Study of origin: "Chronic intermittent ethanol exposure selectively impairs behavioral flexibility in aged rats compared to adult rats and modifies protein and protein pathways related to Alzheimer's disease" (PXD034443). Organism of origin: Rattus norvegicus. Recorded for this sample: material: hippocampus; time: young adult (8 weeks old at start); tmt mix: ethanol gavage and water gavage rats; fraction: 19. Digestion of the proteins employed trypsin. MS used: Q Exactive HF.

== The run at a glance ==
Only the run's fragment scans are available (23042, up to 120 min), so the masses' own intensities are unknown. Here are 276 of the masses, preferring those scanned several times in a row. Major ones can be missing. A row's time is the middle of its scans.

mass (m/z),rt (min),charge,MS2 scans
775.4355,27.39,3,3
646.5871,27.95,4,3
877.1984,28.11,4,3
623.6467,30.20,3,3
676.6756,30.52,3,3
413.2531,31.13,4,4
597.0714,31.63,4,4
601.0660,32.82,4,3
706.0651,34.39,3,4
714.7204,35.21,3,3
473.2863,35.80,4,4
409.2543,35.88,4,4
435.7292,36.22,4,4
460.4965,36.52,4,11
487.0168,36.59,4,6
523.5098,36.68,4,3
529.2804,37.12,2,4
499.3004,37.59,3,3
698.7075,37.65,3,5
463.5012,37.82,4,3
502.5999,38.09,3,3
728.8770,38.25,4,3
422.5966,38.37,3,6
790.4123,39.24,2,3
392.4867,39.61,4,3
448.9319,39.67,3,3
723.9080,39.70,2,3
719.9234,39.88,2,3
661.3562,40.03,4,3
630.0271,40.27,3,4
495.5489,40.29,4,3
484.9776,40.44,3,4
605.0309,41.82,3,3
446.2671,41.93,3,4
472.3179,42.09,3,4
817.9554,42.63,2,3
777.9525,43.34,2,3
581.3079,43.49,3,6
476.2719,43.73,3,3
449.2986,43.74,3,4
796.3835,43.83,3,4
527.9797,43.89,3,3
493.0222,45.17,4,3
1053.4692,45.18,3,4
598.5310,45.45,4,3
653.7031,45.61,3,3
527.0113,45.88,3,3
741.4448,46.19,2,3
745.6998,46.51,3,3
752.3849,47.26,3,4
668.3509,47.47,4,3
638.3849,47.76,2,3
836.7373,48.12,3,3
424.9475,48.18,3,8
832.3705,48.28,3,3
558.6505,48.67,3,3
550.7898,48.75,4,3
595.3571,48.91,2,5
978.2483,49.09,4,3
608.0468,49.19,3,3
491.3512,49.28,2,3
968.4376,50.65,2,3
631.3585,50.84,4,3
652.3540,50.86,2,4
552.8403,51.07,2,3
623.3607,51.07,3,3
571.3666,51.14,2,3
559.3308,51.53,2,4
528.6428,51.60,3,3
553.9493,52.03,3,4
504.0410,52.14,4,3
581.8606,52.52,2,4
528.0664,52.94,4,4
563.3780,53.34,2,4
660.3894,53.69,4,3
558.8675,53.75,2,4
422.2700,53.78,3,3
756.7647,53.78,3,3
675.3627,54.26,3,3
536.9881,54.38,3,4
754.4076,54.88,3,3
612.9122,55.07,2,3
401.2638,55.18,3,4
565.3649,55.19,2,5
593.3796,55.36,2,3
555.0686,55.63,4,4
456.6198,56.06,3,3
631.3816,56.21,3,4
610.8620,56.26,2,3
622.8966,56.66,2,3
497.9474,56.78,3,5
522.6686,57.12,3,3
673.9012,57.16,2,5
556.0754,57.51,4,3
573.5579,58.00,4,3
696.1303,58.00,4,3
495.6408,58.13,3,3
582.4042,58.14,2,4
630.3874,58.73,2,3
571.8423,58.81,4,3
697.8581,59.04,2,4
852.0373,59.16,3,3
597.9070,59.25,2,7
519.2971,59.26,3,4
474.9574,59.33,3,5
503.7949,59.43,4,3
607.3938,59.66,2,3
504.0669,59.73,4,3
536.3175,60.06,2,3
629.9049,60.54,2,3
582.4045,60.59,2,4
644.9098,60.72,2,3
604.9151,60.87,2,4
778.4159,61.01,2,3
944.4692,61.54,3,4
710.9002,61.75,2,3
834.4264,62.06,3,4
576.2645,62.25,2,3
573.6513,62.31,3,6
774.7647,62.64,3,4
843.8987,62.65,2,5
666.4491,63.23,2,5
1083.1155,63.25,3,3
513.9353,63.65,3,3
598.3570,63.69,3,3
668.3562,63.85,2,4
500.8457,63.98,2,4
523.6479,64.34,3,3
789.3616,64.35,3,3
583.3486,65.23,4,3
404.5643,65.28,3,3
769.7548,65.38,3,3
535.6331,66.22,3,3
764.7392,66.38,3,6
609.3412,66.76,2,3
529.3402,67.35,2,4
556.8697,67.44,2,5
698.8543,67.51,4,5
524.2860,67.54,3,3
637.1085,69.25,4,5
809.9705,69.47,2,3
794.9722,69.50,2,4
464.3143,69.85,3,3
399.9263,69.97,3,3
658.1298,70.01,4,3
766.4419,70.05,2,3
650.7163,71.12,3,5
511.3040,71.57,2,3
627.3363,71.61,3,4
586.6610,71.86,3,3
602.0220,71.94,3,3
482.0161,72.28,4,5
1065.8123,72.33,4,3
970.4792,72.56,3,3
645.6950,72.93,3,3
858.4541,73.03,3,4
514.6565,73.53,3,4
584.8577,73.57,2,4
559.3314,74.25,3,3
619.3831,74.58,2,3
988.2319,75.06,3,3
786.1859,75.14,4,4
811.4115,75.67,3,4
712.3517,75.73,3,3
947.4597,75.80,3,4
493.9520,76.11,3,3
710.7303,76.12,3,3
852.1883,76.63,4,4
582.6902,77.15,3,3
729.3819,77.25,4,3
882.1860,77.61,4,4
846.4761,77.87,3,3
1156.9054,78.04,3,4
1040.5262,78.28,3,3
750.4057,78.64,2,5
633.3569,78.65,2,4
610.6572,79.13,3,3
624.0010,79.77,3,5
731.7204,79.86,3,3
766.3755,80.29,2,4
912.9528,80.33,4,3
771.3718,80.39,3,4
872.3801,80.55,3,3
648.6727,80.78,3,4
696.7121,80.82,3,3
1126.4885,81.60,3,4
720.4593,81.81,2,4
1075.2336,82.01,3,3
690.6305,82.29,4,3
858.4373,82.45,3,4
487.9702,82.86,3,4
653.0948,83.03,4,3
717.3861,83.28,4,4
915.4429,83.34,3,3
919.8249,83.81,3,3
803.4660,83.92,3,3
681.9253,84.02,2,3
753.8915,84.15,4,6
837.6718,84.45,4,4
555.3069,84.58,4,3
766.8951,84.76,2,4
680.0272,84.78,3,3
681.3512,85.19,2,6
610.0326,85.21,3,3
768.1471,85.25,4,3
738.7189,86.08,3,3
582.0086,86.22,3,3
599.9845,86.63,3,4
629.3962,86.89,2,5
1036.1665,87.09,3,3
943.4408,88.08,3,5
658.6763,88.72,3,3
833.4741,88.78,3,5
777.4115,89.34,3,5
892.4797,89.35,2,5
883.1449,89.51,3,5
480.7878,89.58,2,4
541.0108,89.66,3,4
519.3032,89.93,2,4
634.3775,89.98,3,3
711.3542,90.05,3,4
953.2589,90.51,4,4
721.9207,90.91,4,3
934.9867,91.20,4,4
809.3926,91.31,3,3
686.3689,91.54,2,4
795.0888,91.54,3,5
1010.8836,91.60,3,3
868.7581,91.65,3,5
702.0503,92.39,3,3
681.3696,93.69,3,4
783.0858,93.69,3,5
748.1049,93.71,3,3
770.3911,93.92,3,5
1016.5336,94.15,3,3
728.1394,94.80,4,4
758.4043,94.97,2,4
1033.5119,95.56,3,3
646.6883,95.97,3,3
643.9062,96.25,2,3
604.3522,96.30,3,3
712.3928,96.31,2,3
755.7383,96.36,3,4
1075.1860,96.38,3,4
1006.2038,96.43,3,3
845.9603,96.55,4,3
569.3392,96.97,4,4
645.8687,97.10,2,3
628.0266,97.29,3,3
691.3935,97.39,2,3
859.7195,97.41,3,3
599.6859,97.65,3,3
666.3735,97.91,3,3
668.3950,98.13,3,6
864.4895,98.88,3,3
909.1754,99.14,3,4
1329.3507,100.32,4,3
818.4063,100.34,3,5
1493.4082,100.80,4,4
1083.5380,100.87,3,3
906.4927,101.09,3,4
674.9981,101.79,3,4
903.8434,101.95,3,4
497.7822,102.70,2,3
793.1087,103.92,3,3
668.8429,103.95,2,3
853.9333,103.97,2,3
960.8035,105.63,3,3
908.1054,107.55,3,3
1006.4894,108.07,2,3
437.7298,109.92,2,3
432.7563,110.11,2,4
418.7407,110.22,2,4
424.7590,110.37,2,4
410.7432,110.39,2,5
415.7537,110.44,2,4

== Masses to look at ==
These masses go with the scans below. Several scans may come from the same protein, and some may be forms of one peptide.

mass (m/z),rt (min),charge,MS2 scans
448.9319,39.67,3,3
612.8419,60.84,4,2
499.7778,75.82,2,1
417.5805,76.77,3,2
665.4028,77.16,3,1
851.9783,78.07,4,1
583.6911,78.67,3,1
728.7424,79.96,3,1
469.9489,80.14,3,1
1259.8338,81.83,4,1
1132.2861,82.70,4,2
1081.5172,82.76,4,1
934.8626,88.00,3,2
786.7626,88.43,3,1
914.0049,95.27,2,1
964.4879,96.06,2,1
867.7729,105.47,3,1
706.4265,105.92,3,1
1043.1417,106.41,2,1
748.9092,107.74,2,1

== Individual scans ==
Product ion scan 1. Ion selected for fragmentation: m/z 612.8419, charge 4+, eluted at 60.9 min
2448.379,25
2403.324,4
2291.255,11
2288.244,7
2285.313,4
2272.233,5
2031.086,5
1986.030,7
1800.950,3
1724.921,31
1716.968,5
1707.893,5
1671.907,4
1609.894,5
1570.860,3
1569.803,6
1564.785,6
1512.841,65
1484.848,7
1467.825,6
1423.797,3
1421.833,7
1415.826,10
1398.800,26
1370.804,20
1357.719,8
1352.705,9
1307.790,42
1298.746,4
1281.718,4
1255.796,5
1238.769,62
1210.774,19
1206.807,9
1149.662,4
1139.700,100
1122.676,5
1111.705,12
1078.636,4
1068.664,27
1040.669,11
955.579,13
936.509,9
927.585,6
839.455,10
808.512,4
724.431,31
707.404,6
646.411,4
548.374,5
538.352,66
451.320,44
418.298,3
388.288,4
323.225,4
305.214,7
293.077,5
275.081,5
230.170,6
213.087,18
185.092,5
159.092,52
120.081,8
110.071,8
Peptide matches:
  (+304.21)-LRPHFLAVC(+57.02)NPDWSK(+304.21) (prob. 99%)
Protein: Phospholipid phosphatase 1 (Plpp1, O08564)
Identified fragments: 110.07 = immonium H, 120.08 = immonium F, 159.09 = immonium W, 185.09 = internal PD-28, 213.09 = internal PD, 275.08 = internal C(+57.02)N, 305.21 = tag ion, 418.30 = b1, 451.32 = y1, 538.35 = y2, 707.40 = y3-17, 724.43 = y3, 808.51 = b4, 839.46 = y4, 927.59 = a5, 936.51 = y5, 955.58 = b5, 1040.67 = a6, 1068.66 = b6, 1111.71 = a7, 1122.68 = b7-17, 1139.70 = b7, 1210.77 = a8, 1238.77 = b8, 1370.80 = a9, 1398.80 = b9, 1484.85 = a10, 1512.84 = b10, 1609.89 = b11, 1707.89 = b12-17, 1724.92 = b12

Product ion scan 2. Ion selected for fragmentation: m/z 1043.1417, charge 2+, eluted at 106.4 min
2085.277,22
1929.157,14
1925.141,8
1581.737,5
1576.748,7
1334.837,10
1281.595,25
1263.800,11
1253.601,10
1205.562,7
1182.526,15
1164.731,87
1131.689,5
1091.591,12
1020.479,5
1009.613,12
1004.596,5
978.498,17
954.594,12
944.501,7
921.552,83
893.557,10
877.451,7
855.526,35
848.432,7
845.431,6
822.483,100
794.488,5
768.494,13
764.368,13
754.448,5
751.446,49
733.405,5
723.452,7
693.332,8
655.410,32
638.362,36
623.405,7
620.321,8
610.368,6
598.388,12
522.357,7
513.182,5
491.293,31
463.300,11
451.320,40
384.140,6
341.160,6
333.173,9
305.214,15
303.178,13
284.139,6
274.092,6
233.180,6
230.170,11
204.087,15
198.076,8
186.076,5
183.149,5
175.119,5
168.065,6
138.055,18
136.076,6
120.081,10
Peptide matches:
  (+304.21)-WFLAVPLVSLGFK(+304.21) (prob. 99%)
Protein: NADH dehydrogenase [ubiquinone] 1 alpha subcomplex subunit 9, mitochondrial (Ndufa9, Q5BK63)
Identified fragments: 120.08 = immonium F, 305.21 = tag ion, 451.32 = y1, 463.30 = a1, 491.29 = b1, 598.39 = y2, 610.37 = a2, 638.36 = b2, 655.41 = y3, 723.45 = a3, 751.45 = b3, 768.49 = y4, 794.49 = a4, 822.48 = b4, 855.53 = y5, 893.56 = a5, 921.55 = b5, 954.59 = y6, 1131.69 = b7, 1164.73 = y8, 1263.80 = y9, 1334.84 = y10, 2085.28 = precursor

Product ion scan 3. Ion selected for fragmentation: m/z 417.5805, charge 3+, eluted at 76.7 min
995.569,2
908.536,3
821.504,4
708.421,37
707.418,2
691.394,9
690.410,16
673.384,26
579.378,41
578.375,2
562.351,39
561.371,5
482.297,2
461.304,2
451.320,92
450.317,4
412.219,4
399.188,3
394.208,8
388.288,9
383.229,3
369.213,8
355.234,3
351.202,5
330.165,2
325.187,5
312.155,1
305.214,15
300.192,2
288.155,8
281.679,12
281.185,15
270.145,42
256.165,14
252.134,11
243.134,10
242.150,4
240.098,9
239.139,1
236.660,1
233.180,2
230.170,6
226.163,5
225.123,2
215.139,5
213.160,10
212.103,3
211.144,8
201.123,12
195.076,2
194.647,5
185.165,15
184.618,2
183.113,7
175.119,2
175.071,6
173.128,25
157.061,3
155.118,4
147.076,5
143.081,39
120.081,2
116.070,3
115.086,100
Peptide matches: none found

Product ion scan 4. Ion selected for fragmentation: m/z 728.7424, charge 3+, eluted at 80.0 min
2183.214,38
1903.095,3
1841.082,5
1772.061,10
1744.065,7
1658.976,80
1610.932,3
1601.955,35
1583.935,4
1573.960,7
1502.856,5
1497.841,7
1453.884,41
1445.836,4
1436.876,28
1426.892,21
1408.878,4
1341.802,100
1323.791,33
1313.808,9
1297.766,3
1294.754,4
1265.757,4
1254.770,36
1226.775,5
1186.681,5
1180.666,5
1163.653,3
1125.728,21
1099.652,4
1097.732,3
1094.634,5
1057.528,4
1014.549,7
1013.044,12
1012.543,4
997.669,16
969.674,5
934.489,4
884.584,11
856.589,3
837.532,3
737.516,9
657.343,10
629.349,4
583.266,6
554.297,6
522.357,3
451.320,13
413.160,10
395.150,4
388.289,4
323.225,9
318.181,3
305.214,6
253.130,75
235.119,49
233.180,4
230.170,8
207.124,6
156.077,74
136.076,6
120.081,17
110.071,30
Peptide matches:
  (+304.21)-K(+304.21)FIQESIFGLC(+57.02)PH (prob. 99%)
Protein: Protein disulfide-isomerase A3 (Pdia3, P11598)
Identified fragments: 110.07 = immonium H, 120.08 = immonium F, 156.08 = y1, 235.12 = y2-18, 253.13 = y2, 305.21 = tag ion, 318.18 = internal IFG, 395.15 = y3-18, 413.16 = y3, 583.27 = y5, 737.52 = b1, 856.59 = a2, 884.58 = b2, 969.67 = a3, 997.67 = b3, 1097.73 = a4, 1125.73 = b4, 1226.78 = a5, 1254.77 = b5, 1313.81 = a6, 1323.79 = b6-18, 1341.80 = b6, 1436.88 = b7-18, 1573.96 = a8, 1583.94 = b8-18, 1601.96 = b8, 1658.98 = b9, 1744.07 = a10, 1772.06 = b10

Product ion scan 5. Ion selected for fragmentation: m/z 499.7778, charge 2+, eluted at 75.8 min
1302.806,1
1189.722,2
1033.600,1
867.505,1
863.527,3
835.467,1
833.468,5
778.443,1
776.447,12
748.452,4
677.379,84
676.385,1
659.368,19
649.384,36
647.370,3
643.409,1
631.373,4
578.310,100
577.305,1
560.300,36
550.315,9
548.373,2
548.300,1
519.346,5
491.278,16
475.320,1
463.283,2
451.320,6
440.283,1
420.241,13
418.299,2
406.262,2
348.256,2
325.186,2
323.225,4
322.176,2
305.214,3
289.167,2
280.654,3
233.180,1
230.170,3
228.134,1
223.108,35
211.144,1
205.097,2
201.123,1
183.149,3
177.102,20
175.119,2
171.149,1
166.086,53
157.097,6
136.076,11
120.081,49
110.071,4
Peptide matches:
  (+304.21)-DASVVGF (prob. 99%)
Protein: Protein disulfide-isomerase A3 (Pdia3, P11598)
Identified fragments: 120.08 = immonium F, 157.10 = internal VG, 166.09 = y1, 205.10 = y2-18, 223.11 = y2, 305.21 = tag ion, 322.18 = y3, 420.24 = b1, 463.28 = a2, 491.28 = b2, 550.32 = a3, 560.30 = b3-18, 578.31 = b3, 649.38 = a4, 659.37 = b4-18, 677.38 = b4, 748.45 = a5, 776.45 = b5, 833.47 = b6

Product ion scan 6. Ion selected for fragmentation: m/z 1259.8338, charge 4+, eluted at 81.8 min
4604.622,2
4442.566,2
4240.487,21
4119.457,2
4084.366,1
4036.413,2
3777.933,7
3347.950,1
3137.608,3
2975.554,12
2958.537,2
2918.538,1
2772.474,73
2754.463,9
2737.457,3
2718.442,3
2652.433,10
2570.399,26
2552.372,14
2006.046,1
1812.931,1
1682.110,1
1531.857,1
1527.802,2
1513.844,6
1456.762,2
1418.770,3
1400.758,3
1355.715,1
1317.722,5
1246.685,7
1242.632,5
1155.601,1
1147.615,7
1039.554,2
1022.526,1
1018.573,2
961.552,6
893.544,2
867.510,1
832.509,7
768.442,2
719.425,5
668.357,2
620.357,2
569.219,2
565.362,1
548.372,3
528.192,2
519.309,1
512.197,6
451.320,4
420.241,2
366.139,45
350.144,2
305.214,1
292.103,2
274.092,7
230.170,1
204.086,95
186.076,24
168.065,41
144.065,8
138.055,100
Peptide matches: unassigned

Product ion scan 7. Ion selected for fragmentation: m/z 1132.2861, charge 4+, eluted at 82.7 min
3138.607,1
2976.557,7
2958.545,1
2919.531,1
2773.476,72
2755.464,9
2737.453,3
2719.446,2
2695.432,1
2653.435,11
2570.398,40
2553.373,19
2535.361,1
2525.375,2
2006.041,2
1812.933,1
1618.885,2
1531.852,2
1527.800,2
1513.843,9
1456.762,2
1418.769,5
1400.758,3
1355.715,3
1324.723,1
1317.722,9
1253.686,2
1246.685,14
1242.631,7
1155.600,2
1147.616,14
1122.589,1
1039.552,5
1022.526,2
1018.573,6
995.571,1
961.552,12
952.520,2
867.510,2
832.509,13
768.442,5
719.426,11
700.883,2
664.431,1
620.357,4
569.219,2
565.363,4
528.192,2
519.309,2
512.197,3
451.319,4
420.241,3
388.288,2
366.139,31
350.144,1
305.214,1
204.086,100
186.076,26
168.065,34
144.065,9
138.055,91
Peptide matches:
  (+304.21)-DVTVIEGEVATISC(+57.02)QVNK(+304.21) plus an N-glycan near 1956 Da; its composition is open (prob. 90%)
Protein: Cell adhesion molecule 1 (Cadm1, Q6AYP5)
Identified fragments: 138.06 = ox HexNAc fragment, 144.07 = ox HexNAc fragment, 168.07 = ox HexNAc-2H2O, 186.08 = ox HexNAc-H2O, 204.09 = ox HexNAc, 305.21 = tag ion, 366.14 = ox HexHexNAc, 420.24 = b1, 451.32 = y1, 512.20 = ox HexHexNAcFuc, 519.31 = b2, 528.19 = ox Hex2HexNAc, 565.36 = y2, 620.36 = b3, 664.43 = y3, 719.43 = b4, 832.51 = b5, 952.52 = y5, 961.55 = b6, 1018.57 = b7, 1022.53 = y6-17, 1039.55 = y6, 1147.62 = b8, 1246.69 = b9, 1253.69 = y8, 1317.72 = b10, 1324.72 = y9, 1400.76 = b11-18, 1418.77 = b11, 1513.84 = b12-18, 1531.85 = b12, 1618.89 = b13, 2006.04 = b16, 2570.40 = Y0, 2773.48 = Y1, 2919.53 = Y1+Fuc, 2976.56 = Y2, 3138.61 = Y3

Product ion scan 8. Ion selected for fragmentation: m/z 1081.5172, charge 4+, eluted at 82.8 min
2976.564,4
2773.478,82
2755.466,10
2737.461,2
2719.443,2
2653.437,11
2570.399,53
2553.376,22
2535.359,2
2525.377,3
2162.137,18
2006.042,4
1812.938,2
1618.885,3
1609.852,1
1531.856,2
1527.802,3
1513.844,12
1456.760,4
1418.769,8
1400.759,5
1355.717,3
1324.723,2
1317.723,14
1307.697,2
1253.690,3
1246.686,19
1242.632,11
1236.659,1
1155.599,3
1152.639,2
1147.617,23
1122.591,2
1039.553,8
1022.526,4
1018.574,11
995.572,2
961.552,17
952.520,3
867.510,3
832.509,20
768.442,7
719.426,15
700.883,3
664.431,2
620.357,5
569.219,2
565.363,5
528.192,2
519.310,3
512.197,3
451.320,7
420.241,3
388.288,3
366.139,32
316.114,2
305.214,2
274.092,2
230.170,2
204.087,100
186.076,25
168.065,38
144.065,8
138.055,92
Peptide matches:
  (+304.21)-DVTVIEGEVATISC(+57.02)QVNK(+304.21) carrying about 1753 Da of N-glycan of unsettled composition (prob. 90%)
Protein: Cell adhesion molecule 1 (Cadm1, Q6AYP5)
Identified fragments: 138.06 = ox HexNAc fragment, 144.07 = ox HexNAc fragment, 168.07 = ox HexNAc-2H2O, 186.08 = ox HexNAc-H2O, 204.09 = ox HexNAc, 305.21 = tag ion, 316.11 = internal EGE, 366.14 = ox HexHexNAc, 420.24 = b1, 451.32 = y1, 512.20 = ox HexHexNAcFuc, 519.31 = b2, 528.19 = ox Hex2HexNAc, 565.36 = y2, 620.36 = b3, 664.43 = y3, 719.43 = b4, 832.51 = b5, 952.52 = y5, 961.55 = b6, 1018.57 = b7, 1022.53 = y6-17, 1039.55 = y6, 1147.62 = b8, 1152.64 = y7, 1236.66 = y8-17, 1246.69 = b9, 1253.69 = y8, 1307.70 = y9-17, 1317.72 = b10, 1324.72 = y9, 1400.76 = b11-18, 1418.77 = b11, 1513.84 = b12-18, 1531.86 = b12, 1609.85 = y12, 1618.89 = b13, 2006.04 = b16, 2570.40 = Y0, 2773.48 = Y1, 2976.56 = Y2

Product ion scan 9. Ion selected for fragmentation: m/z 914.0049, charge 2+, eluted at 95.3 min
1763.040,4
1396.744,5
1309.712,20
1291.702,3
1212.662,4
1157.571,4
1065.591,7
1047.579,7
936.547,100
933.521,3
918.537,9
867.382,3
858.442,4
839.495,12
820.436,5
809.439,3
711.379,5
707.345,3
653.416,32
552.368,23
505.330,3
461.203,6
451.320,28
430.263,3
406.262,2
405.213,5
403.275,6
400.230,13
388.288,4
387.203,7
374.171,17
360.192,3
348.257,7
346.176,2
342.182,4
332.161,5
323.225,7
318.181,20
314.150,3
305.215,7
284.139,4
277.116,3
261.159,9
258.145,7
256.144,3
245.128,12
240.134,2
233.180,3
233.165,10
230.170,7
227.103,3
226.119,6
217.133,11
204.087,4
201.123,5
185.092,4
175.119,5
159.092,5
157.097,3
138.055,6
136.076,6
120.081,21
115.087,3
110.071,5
Peptide matches:
  LFGLSPFEPWTTK(+304.21) (prob. 99%)
Protein: NADH dehydrogenase [ubiquinone] 1 alpha subcomplex subunit 9, mitochondrial (Ndufa9, Q5BK63)
Identified fragments: 120.08 = immonium F, 157.10 = internal SP-28, 159.09 = immonium W, 185.09 = internal SP, 201.12 = internal LS, 217.13 = internal PF-28, 227.10 = internal EP, 233.17 = a2, 240.13 = internal GLS-18, 245.13 = internal PF, 256.14 = internal PW-28, 258.15 = internal GLS, 261.16 = b2, 277.12 = internal FE, 284.14 = internal PW, 305.22 = tag ion, 314.15 = internal SPF-18, 318.18 = b3, 332.16 = internal SPF, 374.17 = internal PFE, 405.21 = internal FGLS, 451.32 = y1, 461.20 = internal SPFE, 552.37 = y2, 653.42 = y3, 839.50 = y4, 918.54 = y5-18, 936.55 = y5, 1047.58 = y6-18, 1065.59 = y6, 1212.66 = y7, 1291.70 = y8-18, 1309.71 = y8, 1396.74 = y9

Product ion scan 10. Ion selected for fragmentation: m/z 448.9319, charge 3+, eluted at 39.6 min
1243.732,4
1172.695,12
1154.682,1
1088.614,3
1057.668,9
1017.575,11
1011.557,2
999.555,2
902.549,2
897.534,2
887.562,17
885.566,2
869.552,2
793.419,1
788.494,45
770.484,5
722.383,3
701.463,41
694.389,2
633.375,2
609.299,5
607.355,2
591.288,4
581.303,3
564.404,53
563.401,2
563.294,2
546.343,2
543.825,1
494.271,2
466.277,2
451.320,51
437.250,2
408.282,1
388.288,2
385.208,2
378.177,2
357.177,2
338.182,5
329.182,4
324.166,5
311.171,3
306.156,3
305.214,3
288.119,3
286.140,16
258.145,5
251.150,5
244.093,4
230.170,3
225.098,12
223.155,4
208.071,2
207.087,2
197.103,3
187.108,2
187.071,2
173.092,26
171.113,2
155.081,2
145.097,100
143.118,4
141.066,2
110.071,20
Peptide matches:
  TADGIVSHLK(+304.21) (prob. 99%)
Protein: Protein disulfide-isomerase A3 (Pdia3, P11598)
Identified fragments: 110.07 = immonium H, 143.12 = internal GI-28, 145.10 = a2, 155.08 = b2-18, 171.11 = internal GI, 173.09 = b2, 187.07 = internal AD, 187.11 = internal VS, 197.10 = internal SH-28, 207.09 = internal SH-18, 223.16 = internal HL-28, 225.10 = internal SH, 244.09 = internal ADG, 251.15 = internal HL, 286.14 = internal DGI, 288.12 = b3, 305.21 = tag ion, 306.16 = internal VSH-18, 324.17 = internal VSH, 338.18 = internal SHL, 357.18 = internal ADGI, 385.21 = internal DGIV, 437.25 = internal IVSH, 451.32 = y1, 564.40 = y2, 701.46 = y3, 770.48 = y4-18, 788.49 = y4, 869.55 = y5-18, 887.56 = y5, 1057.67 = y7, 1154.68 = y8-18, 1172.70 = y8, 1243.73 = y9

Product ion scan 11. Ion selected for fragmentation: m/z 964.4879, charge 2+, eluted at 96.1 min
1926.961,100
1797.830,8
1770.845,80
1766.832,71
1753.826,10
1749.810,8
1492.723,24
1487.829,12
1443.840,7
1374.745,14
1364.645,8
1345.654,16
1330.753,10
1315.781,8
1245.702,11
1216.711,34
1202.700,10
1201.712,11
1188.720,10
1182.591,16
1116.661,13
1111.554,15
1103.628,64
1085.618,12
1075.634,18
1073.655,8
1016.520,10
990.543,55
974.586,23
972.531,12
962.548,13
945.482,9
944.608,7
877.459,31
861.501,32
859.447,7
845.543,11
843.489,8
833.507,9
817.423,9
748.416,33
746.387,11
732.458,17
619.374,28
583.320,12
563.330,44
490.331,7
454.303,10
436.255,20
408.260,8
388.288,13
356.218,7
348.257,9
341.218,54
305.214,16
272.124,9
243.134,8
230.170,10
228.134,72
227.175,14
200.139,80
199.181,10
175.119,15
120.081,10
Peptide matches:
  (+304.21)-MFYAGAAFSDFLQR (prob. 99%)
Protein: Diacylglycerol kinase iota (Dgki, F1MAB7)
Identified fragments: 120.08 = immonium F, 175.12 = y1, 305.21 = tag ion, 408.26 = a1, 436.26 = b1, 563.33 = y4, 583.32 = b2, 746.39 = b3, 817.42 = b4, 945.48 = b6, 1016.52 = b7, 1111.55 = y10, 1182.59 = y11, 1345.65 = y12, 1492.72 = y13

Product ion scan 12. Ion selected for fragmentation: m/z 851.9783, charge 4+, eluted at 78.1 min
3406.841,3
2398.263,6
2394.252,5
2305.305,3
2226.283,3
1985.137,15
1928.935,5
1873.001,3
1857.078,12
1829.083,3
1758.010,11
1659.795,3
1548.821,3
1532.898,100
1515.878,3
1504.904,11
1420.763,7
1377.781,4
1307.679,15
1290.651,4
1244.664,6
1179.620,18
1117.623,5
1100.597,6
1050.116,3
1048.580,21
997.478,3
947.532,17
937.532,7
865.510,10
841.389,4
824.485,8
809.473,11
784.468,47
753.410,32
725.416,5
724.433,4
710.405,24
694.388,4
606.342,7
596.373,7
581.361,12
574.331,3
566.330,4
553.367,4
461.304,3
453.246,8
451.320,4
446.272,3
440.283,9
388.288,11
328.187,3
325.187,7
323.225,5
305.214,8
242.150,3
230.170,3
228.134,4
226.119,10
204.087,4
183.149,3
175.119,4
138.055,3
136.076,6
Peptide matches:
  (+304.21)-YLEVQYK(+304.21)PQVQIQMTYPLQGLTR (prob. 99%)
Protein: Cell adhesion molecule 1 (Cadm1, Q6AYP5)
Identified fragments: 136.08 = immonium Y, 175.12 = y1, 226.12 = internal PQ, 228.13 = internal VQ, 242.15 = internal QI, 305.21 = tag ion, 325.19 = internal PQV, 440.28 = a1, 446.27 = y4, 453.25 = internal PQVQ, 553.37 = a2, 566.33 = internal PQVQI, 574.33 = y5, 581.36 = b2, 596.37 = internal YK(+304.21), 694.39 = internal PQVQIQ, 710.41 = b3, 724.43 = internal QYK(+304.21), 784.47 = y7, 809.47 = b4, 937.53 = b5, 947.53 = y8, 1048.58 = y9, 1100.60 = b6, 1179.62 = y10, 1290.65 = y11-17, 1307.68 = y11, 1420.76 = y12, 1504.90 = a7, 1515.88 = b7-17, 1532.90 = b7, 1548.82 = y13, 1758.01 = b9, 1829.08 = a10, 1857.08 = b10, 1873.00 = y16, 1985.14 = b11, 2226.28 = b13, 2305.31 = y17

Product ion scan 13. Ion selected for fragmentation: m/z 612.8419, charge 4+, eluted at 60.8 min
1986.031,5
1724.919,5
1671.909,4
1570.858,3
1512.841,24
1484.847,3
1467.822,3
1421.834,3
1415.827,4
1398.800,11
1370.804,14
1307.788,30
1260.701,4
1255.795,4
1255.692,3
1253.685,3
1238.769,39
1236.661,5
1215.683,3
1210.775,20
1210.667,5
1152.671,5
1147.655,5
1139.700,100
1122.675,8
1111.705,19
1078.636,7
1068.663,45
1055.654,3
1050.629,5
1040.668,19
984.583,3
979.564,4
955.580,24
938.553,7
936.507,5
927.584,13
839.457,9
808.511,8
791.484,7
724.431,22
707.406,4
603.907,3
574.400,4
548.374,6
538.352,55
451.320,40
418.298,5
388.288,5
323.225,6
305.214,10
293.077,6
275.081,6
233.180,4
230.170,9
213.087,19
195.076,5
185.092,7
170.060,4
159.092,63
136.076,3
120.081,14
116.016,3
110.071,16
The same precursor as scan 1 and at about the same time. The peaks in common include that scan's b9, b10, b12, y1, y2, y3, y4 and y5.
Peptide matches:
  (+304.21)-LRPHFLAVC(+57.02)NPDWSK(+304.21) (prob. 99%)
Protein: Phospholipid phosphatase 1 (Plpp1, O08564)
Identified fragments: 110.07 = immonium H, 120.08 = immonium F, 159.09 = immonium W, 185.09 = internal PD-28, 213.09 = internal PD, 275.08 = internal C(+57.02)N, 305.21 = tag ion, 418.30 = b1, 451.32 = y1, 538.35 = y2, 574.40 = b2, 707.41 = y3-17, 724.43 = y3, 791.48 = b4-17, 808.51 = b4, 839.46 = y4, 927.58 = a5, 936.51 = y5, 938.55 = b5-17, 955.58 = b5, 1040.67 = a6, 1068.66 = b6, 1111.71 = a7, 1122.68 = b7-17, 1139.70 = b7, 1210.78 = a8, 1238.77 = b8, 1370.80 = a9, 1398.80 = b9, 1484.85 = a10, 1512.84 = b10, 1724.92 = b12

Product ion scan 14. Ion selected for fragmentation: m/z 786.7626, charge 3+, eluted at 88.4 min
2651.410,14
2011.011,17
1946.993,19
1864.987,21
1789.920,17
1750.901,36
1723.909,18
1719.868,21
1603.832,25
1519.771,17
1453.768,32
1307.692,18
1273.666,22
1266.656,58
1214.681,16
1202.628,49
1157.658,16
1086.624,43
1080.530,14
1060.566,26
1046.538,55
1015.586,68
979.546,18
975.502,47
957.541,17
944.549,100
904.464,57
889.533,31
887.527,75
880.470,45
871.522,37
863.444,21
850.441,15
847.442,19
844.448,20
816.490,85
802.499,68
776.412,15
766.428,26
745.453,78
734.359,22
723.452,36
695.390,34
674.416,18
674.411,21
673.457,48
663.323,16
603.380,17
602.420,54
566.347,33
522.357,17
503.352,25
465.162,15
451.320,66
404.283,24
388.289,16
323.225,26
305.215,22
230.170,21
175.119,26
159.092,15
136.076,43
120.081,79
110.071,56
Peptide matches:
  (+304.21)-VVVAESFDDIVNAEDK(+304.21) (prob. 99%)
Protein: Protein disulfide-isomerase A3 (Pdia3, P11598)
Identified fragments: 120.08 = immonium F, 305.22 = tag ion, 404.28 = b1, 451.32 = y1, 465.16 = internal SFDD, 503.35 = b2, 566.35 = y2, 602.42 = b3, 673.46 = b4, 695.39 = y3, 766.43 = y4, 802.50 = b5, 863.44 = y5-17, 871.52 = b6-18, 880.47 = y5, 889.53 = b6, 979.55 = y6, 1266.66 = b9

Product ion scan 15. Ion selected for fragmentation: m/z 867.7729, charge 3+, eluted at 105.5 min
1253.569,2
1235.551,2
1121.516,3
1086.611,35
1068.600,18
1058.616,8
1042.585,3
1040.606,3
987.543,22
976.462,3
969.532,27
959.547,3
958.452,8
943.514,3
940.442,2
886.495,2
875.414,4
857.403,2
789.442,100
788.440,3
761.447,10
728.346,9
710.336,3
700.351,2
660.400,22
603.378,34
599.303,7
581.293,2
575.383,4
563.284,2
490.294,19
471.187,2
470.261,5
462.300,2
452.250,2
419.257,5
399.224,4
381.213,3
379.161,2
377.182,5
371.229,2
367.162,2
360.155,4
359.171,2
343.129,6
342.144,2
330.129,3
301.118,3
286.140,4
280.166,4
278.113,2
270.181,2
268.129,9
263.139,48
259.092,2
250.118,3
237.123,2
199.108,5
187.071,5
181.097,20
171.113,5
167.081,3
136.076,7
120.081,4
Peptide matches:
  (+304.21)-NAIGEPTVPSTLAEEFTYNPF (prob. 99%)
Protein: Hydroxyacylglutathione hydrolase, mitochondrial (Hagh, O35952)
Identified fragments: 120.08 = immonium F, 136.08 = immonium Y, 171.11 = internal IG, 181.10 = internal PT-18, 187.07 = internal GE, 199.11 = internal PT, 250.12 = internal YN-28, 259.09 = internal EE, 263.14 = y2, 268.13 = internal PST-18, 278.11 = internal YN, 286.14 = internal PST, 330.13 = internal AEE, 359.17 = y3-18, 360.16 = y3-17, 377.18 = y3, 379.16 = internal TYN, 399.22 = internal PSTL, 419.26 = b1, 462.30 = a2, 470.26 = internal PSTLA, 490.29 = b2, 575.38 = a3, 599.30 = internal PSTLAE, 603.38 = b3, 660.40 = b4, 761.45 = a5, 789.44 = b5, 886.50 = b6, 959.55 = a7, 969.53 = b7-18, 987.54 = b7, 1058.62 = a8, 1068.60 = b8-18, 1086.61 = b8

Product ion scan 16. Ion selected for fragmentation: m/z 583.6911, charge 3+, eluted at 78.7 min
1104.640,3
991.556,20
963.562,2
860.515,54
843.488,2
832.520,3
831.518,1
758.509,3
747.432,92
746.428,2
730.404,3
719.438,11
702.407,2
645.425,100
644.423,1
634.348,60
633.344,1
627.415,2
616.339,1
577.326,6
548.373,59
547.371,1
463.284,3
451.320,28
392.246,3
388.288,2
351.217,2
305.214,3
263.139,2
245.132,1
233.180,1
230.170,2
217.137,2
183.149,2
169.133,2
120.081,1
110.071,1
Peptide matches:
  (+304.21)-SANGLLMLPPK(+304.21) (prob. 99%)
Protein: Gephyrin (Gphn, Q03555)
Identified fragments: 217.14 = internal LM-28, 245.13 = internal LM, 305.21 = tag ion, 392.25 = b1, 451.32 = y1, 463.28 = b2, 548.37 = y2, 577.33 = b3, 616.34 = b4-18, 627.42 = y3-18, 634.35 = b4, 645.43 = y3, 719.44 = a5, 730.40 = b5-17, 747.43 = b5, 758.51 = y4, 832.52 = a6, 843.49 = b6-17, 860.52 = b6, 963.56 = a7, 991.56 = b7, 1104.64 = b8

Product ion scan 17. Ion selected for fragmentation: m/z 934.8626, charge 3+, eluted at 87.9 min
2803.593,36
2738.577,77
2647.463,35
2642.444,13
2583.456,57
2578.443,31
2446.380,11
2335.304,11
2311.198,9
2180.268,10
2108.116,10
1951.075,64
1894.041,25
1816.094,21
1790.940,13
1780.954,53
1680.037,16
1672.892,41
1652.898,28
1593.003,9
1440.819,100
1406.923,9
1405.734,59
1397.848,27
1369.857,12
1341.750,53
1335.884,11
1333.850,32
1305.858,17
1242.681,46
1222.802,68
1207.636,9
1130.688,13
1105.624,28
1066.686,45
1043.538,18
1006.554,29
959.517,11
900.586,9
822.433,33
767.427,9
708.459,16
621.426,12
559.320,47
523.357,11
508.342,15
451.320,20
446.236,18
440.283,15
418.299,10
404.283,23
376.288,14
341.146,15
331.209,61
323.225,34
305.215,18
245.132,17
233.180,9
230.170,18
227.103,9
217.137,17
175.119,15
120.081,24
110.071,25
Peptide matches:
  (+304.21)-VFM(+15.99)K(+304.21)PGLPTTFATLDIDGVR (prob. 90%)
Protein: Gephyrin (Gphn, Q03555)
Identified fragments: 120.08 = immonium F, 175.12 = y1, 305.22 = tag ion, 331.21 = y3, 376.29 = a1, 404.28 = b1, 446.24 = y4, 523.36 = a2, 559.32 = y5, 959.52 = y9, 1066.69 = b4-64, 1130.69 = b4, 1207.64 = y11, 1333.85 = b7-64, 1369.86 = a7, 1397.85 = b7, 1405.73 = y13, 1672.89 = y16, 2180.27 = b15-64, 2335.30 = y19-64

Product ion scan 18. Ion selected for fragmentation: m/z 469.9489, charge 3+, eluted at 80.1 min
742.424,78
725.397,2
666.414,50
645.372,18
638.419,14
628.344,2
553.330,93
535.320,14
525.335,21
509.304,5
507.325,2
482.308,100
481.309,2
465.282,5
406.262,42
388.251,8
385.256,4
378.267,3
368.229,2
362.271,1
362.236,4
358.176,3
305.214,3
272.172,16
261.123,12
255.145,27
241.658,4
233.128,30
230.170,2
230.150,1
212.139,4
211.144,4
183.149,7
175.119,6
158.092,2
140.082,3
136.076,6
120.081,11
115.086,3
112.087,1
Peptide matches:
  (+304.21)-TFIPYPLPR (prob. 99%)
Protein: NADH dehydrogenase [ubiquinone] 1 alpha subcomplex subunit 9, mitochondrial (Ndufa9, Q5BK63)
Identified fragments: 112.09 = immonium R-17, 120.08 = immonium F, 136.08 = immonium Y, 158.09 = y1-17, 175.12 = y1, 183.15 = internal IP-28, 211.14 = internal IP, 233.13 = internal PY-28, 241.66 = y4^2+, 255.15 = y2-17, 261.12 = internal PY, 272.17 = y2, 305.21 = tag ion, 358.18 = internal PYP, 368.23 = y3-17, 378.27 = a1, 385.26 = y3, 406.26 = b1, 465.28 = y4-17, 482.31 = y4, 525.34 = a2, 535.32 = b2-18, 553.33 = b2, 628.34 = y5-17, 638.42 = a3, 645.37 = y5, 666.41 = b3, 725.40 = y6-17, 742.42 = y6

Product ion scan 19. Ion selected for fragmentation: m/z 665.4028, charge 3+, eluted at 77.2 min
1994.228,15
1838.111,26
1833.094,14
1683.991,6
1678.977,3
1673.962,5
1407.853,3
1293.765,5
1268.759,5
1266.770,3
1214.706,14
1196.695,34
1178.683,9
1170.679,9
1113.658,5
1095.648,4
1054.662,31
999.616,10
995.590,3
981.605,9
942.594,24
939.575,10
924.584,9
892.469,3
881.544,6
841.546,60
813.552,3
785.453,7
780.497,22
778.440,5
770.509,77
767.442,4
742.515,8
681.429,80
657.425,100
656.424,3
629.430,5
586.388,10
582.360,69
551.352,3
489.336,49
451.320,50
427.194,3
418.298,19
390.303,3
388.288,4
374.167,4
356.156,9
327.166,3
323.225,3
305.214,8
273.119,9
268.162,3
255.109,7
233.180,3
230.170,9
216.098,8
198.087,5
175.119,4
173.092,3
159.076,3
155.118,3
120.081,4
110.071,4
Peptide matches:
  (+304.21)-LAPALATGNTVVMK(+304.21) (prob. 99%)
Protein: Aldehyde dehydrogenase X, mitochondrial (Aldh1b1, Q66HF8)
Identified fragments: 159.08 = internal TG, 173.09 = internal AT, 198.09 = internal NT-18, 216.10 = internal NT, 255.11 = internal TGN-18, 273.12 = internal TGN, 305.21 = tag ion, 374.17 = internal TGNT, 390.30 = a1, 418.30 = b1, 451.32 = y1, 489.34 = b2, 582.36 = y2, 586.39 = b3, 629.43 = a4, 657.43 = b4, 681.43 = y3, 742.52 = a5, 770.51 = b5, 780.50 = y4, 813.55 = a6, 841.55 = b6, 881.54 = y5, 924.58 = b7-18, 942.59 = b7, 981.61 = b8-18, 995.59 = y6, 999.62 = b8, 1095.65 = b9-18, 1113.66 = b9, 1196.70 = b10-18, 1214.71 = b10

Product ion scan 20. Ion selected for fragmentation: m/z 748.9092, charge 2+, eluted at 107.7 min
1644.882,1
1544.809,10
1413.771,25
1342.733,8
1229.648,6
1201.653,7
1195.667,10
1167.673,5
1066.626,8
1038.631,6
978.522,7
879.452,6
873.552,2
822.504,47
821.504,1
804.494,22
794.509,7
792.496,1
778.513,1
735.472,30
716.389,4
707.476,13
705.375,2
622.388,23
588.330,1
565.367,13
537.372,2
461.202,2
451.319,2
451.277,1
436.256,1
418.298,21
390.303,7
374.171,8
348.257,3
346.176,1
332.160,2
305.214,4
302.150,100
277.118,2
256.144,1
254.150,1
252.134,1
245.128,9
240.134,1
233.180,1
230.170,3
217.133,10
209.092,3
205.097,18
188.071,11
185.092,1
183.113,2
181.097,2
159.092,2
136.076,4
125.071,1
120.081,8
Peptide matches:
  (+304.21)-LFGLSPFEPW (prob. 99%)
Protein: NADH dehydrogenase [ubiquinone] 1 alpha subcomplex subunit 9, mitochondrial (Ndufa9, Q5BK63)
Identified fragments: 120.08 = immonium F, 159.09 = immonium W, 185.09 = internal SP, 205.10 = y1, 217.13 = internal PF-28, 245.13 = internal PF, 277.12 = internal FE, 302.15 = y2, 305.21 = tag ion, 332.16 = internal SPF, 374.17 = internal PFE, 390.30 = a1, 418.30 = b1, 461.20 = internal SPFE, 537.37 = a2, 565.37 = b2, 622.39 = b3, 707.48 = a4, 735.47 = b4, 794.51 = a5, 804.49 = b5-18, 822.50 = b5, 1038.63 = a7, 1066.63 = b7, 1167.67 = a8, 1195.67 = b8

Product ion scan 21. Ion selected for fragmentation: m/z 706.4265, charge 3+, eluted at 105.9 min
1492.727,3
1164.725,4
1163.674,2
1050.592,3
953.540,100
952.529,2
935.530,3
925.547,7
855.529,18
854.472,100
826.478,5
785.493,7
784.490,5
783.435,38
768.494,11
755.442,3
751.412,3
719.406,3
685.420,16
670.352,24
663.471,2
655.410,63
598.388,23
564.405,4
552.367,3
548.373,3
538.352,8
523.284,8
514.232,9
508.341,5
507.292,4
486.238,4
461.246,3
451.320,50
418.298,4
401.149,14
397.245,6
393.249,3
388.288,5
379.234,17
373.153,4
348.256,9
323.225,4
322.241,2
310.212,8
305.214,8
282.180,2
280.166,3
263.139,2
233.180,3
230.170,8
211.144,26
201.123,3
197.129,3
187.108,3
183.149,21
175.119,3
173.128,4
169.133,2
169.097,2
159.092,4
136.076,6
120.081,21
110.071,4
Against scan 2, the neutral mass is about 31.99 Da heavier. Recurring here: scan 2's y1, y2, y3, y4, y5 and y8. Shifted by that mass: scan 2's b1 to 523.28, b2 to 670.35, b3 to 783.44, b4 to 854.47, b5 to 953.54.
Peptide matches:
  (+304.21)-W(+31.99)FLAVPLVSLGFK(+304.21) (prob. 90%)
Protein: NADH dehydrogenase [ubiquinone] 1 alpha subcomplex subunit 9, mitochondrial (Ndufa9, Q5BK63)
Identified fragments: 120.08 = immonium F, 159.09 = immonium W, 169.10 = internal VS-18, 169.13 = internal VP-28, 173.13 = internal SL-28, 183.15 = internal PL-28, 187.11 = internal VS, 197.13 = internal VP, 201.12 = internal SL, 211.14 = internal PL, 305.21 = tag ion, 310.21 = internal VPL, 397.25 = internal PLVS, 451.32 = y1, 523.28 = b1, 598.39 = y2, 655.41 = y3, 670.35 = b2, 755.44 = a3, 768.49 = y4, 783.44 = b3, 826.48 = a4, 854.47 = b4, 855.53 = y5, 925.55 = a5, 935.53 = b5-18, 953.54 = b5, 1050.59 = b6, 1163.67 = b7, 1164.73 = y8

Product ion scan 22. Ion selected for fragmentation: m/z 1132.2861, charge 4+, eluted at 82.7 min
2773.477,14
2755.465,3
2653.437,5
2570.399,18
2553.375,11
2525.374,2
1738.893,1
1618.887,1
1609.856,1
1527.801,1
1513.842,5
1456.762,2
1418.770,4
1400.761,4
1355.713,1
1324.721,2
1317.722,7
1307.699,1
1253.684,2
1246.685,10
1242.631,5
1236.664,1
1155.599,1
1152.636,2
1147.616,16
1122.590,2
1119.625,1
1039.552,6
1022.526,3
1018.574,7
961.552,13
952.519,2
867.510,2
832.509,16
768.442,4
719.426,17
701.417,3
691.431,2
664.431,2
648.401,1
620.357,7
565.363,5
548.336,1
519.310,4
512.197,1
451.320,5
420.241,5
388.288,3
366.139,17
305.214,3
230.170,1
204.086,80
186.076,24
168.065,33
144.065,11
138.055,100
Peptide matches:
  (+304.21)-DVTVIEGEVATISC(+57.02)QVNK(+304.21) with an N-glycan of about 1956 Da, composition not settled (prob. 90%)
Protein: Cell adhesion molecule 1 (Cadm1, Q6AYP5)
Identified fragments: 138.06 = ox HexNAc fragment, 144.07 = ox HexNAc fragment, 168.07 = ox HexNAc-2H2O, 186.08 = ox HexNAc-H2O, 204.09 = ox HexNAc, 305.21 = tag ion, 366.14 = ox HexHexNAc, 420.24 = b1, 451.32 = y1, 512.20 = ox HexHexNAcFuc, 519.31 = b2, 548.34 = y2-17, 565.36 = y2, 620.36 = b3, 664.43 = y3, 691.43 = a4, 701.42 = b4-18, 719.43 = b4, 832.51 = b5, 952.52 = y5, 961.55 = b6, 1018.57 = b7, 1022.53 = y6-17, 1039.55 = y6, 1119.63 = a8, 1147.62 = b8, 1152.64 = y7, 1236.66 = y8-17, 1246.69 = b9, 1253.68 = y8, 1307.70 = y9-17, 1317.72 = b10, 1324.72 = y9, 1400.76 = b11-18, 1418.77 = b11, 1513.84 = b12-18, 1609.86 = y12, 1618.89 = b13, 1738.89 = y13, 2570.40 = Y0, 2773.48 = Y1

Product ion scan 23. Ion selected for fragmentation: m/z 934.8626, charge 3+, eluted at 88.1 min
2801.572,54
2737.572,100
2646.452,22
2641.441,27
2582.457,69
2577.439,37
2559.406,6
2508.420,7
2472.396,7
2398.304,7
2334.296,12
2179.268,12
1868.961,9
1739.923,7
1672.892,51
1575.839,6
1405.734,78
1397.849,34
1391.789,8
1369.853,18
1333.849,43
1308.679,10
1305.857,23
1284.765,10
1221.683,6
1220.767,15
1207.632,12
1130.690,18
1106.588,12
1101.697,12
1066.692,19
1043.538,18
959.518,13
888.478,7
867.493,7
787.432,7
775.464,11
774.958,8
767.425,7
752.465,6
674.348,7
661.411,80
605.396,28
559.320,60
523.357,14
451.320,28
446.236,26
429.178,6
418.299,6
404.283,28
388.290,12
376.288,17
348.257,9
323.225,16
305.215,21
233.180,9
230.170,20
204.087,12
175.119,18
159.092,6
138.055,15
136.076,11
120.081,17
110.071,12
Same precursor as scan 17 and at about the same time. The peaks in common include that scan's b7, y1, y4, y5, y9, y11, y13 and y16.
Peptide matches:
  (+304.21)-VFM(+15.99)K(+304.21)PGLPTTFATLDIDGVR (prob. 99%)
Protein: Gephyrin (Gphn, Q03555)
Identified fragments: 120.08 = immonium F, 175.12 = y1, 305.22 = tag ion, 376.29 = a1, 404.28 = b1, 446.24 = y4, 523.36 = a2, 559.32 = y5, 674.35 = y6, 787.43 = y7, 888.48 = y8, 959.52 = y9, 1066.69 = b4-64, 1106.59 = y10, 1130.69 = b4, 1207.63 = y11, 1220.77 = b6-64, 1284.77 = b6, 1308.68 = y12, 1333.85 = b7-64, 1369.85 = a7, 1397.85 = b7, 1405.73 = y13, 1575.84 = y15, 1672.89 = y16

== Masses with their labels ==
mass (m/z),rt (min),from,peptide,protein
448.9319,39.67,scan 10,TADGIVSHLK(+304.21),Pdia3
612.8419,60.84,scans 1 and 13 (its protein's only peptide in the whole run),(+304.21)-LRPHFLAVC(+57.02)NPDWSK(+304.21),Plpp1 (rests on one peptide)
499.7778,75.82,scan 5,(+304.21)-DASVVGF,Pdia3
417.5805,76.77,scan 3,no label,-
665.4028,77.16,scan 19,(+304.21)-LAPALATGNTVVMK(+304.21),Aldh1b1
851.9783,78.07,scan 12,(+304.21)-YLEVQYK(+304.21)PQVQIQMTYPLQGLTR,Cadm1
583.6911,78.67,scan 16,(+304.21)-SANGLLMLPPK(+304.21),Gphn
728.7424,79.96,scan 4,(+304.21)-K(+304.21)FIQESIFGLC(+57.02)PH,Pdia3
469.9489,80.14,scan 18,(+304.21)-TFIPYPLPR,Ndufa9
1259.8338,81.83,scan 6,no label,-
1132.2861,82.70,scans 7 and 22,"(+304.21)-DVTVIEGEVATISC(+57.02)QVNK(+304.21) with an N-glycan of about 1956 Da, composition not settled",Cadm1
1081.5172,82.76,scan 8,"(+304.21)-DVTVIEGEVATISC(+57.02)QVNK(+304.21), glycosylated (about 1753 Da of glycan, composition uncertain)",Cadm1
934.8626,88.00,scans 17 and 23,(+304.21)-VFM(+15.99)K(+304.21)PGLPTTFATLDIDGVR,Gphn
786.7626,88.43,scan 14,(+304.21)-VVVAESFDDIVNAEDK(+304.21),Pdia3
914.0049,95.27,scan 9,LFGLSPFEPWTTK(+304.21),Ndufa9
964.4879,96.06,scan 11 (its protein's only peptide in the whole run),(+304.21)-MFYAGAAFSDFLQR,Dgki (rests on one peptide)
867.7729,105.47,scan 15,(+304.21)-NAIGEPTVPSTLAEEFTYNPF,Hagh
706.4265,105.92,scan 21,(+304.21)-W(+31.99)FLAVPLVSLGFK(+304.21),Ndufa9
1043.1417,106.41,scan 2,(+304.21)-WFLAVPLVSLGFK(+304.21),Ndufa9
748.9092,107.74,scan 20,(+304.21)-LFGLSPFEPW,Ndufa9

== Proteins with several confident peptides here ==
- Scans 2, 9, 18, 20 and 21: 4 peptides of NADH dehydrogenase [ubiquinone] 1 alpha subcomplex subunit 9, mitochondrial (Ndufa9, Q5BK63). These scans cover residues 222-234, 287-295 and 304-316 of its 377 residues.
- Scans 4, 5, 10 and 14: 4 peptides of Protein disulfide-isomerase A3 (Pdia3, P11598). These scans cover residues 120-129, 153-159, 234-246 and 380-395 of its 505 residues.
- Scans 7, 8, 12 and 22: 2 peptides of Cell adhesion molecule 1 (Cadm1, Q6AYP5). These scans cover residues 54-71 and 239-261 of its 476 residues.
- Scans 16, 17 and 23: 2 peptides of Gephyrin (Gphn, Q03555). These scans cover residues 631-650 and 737-747 of its 768 residues.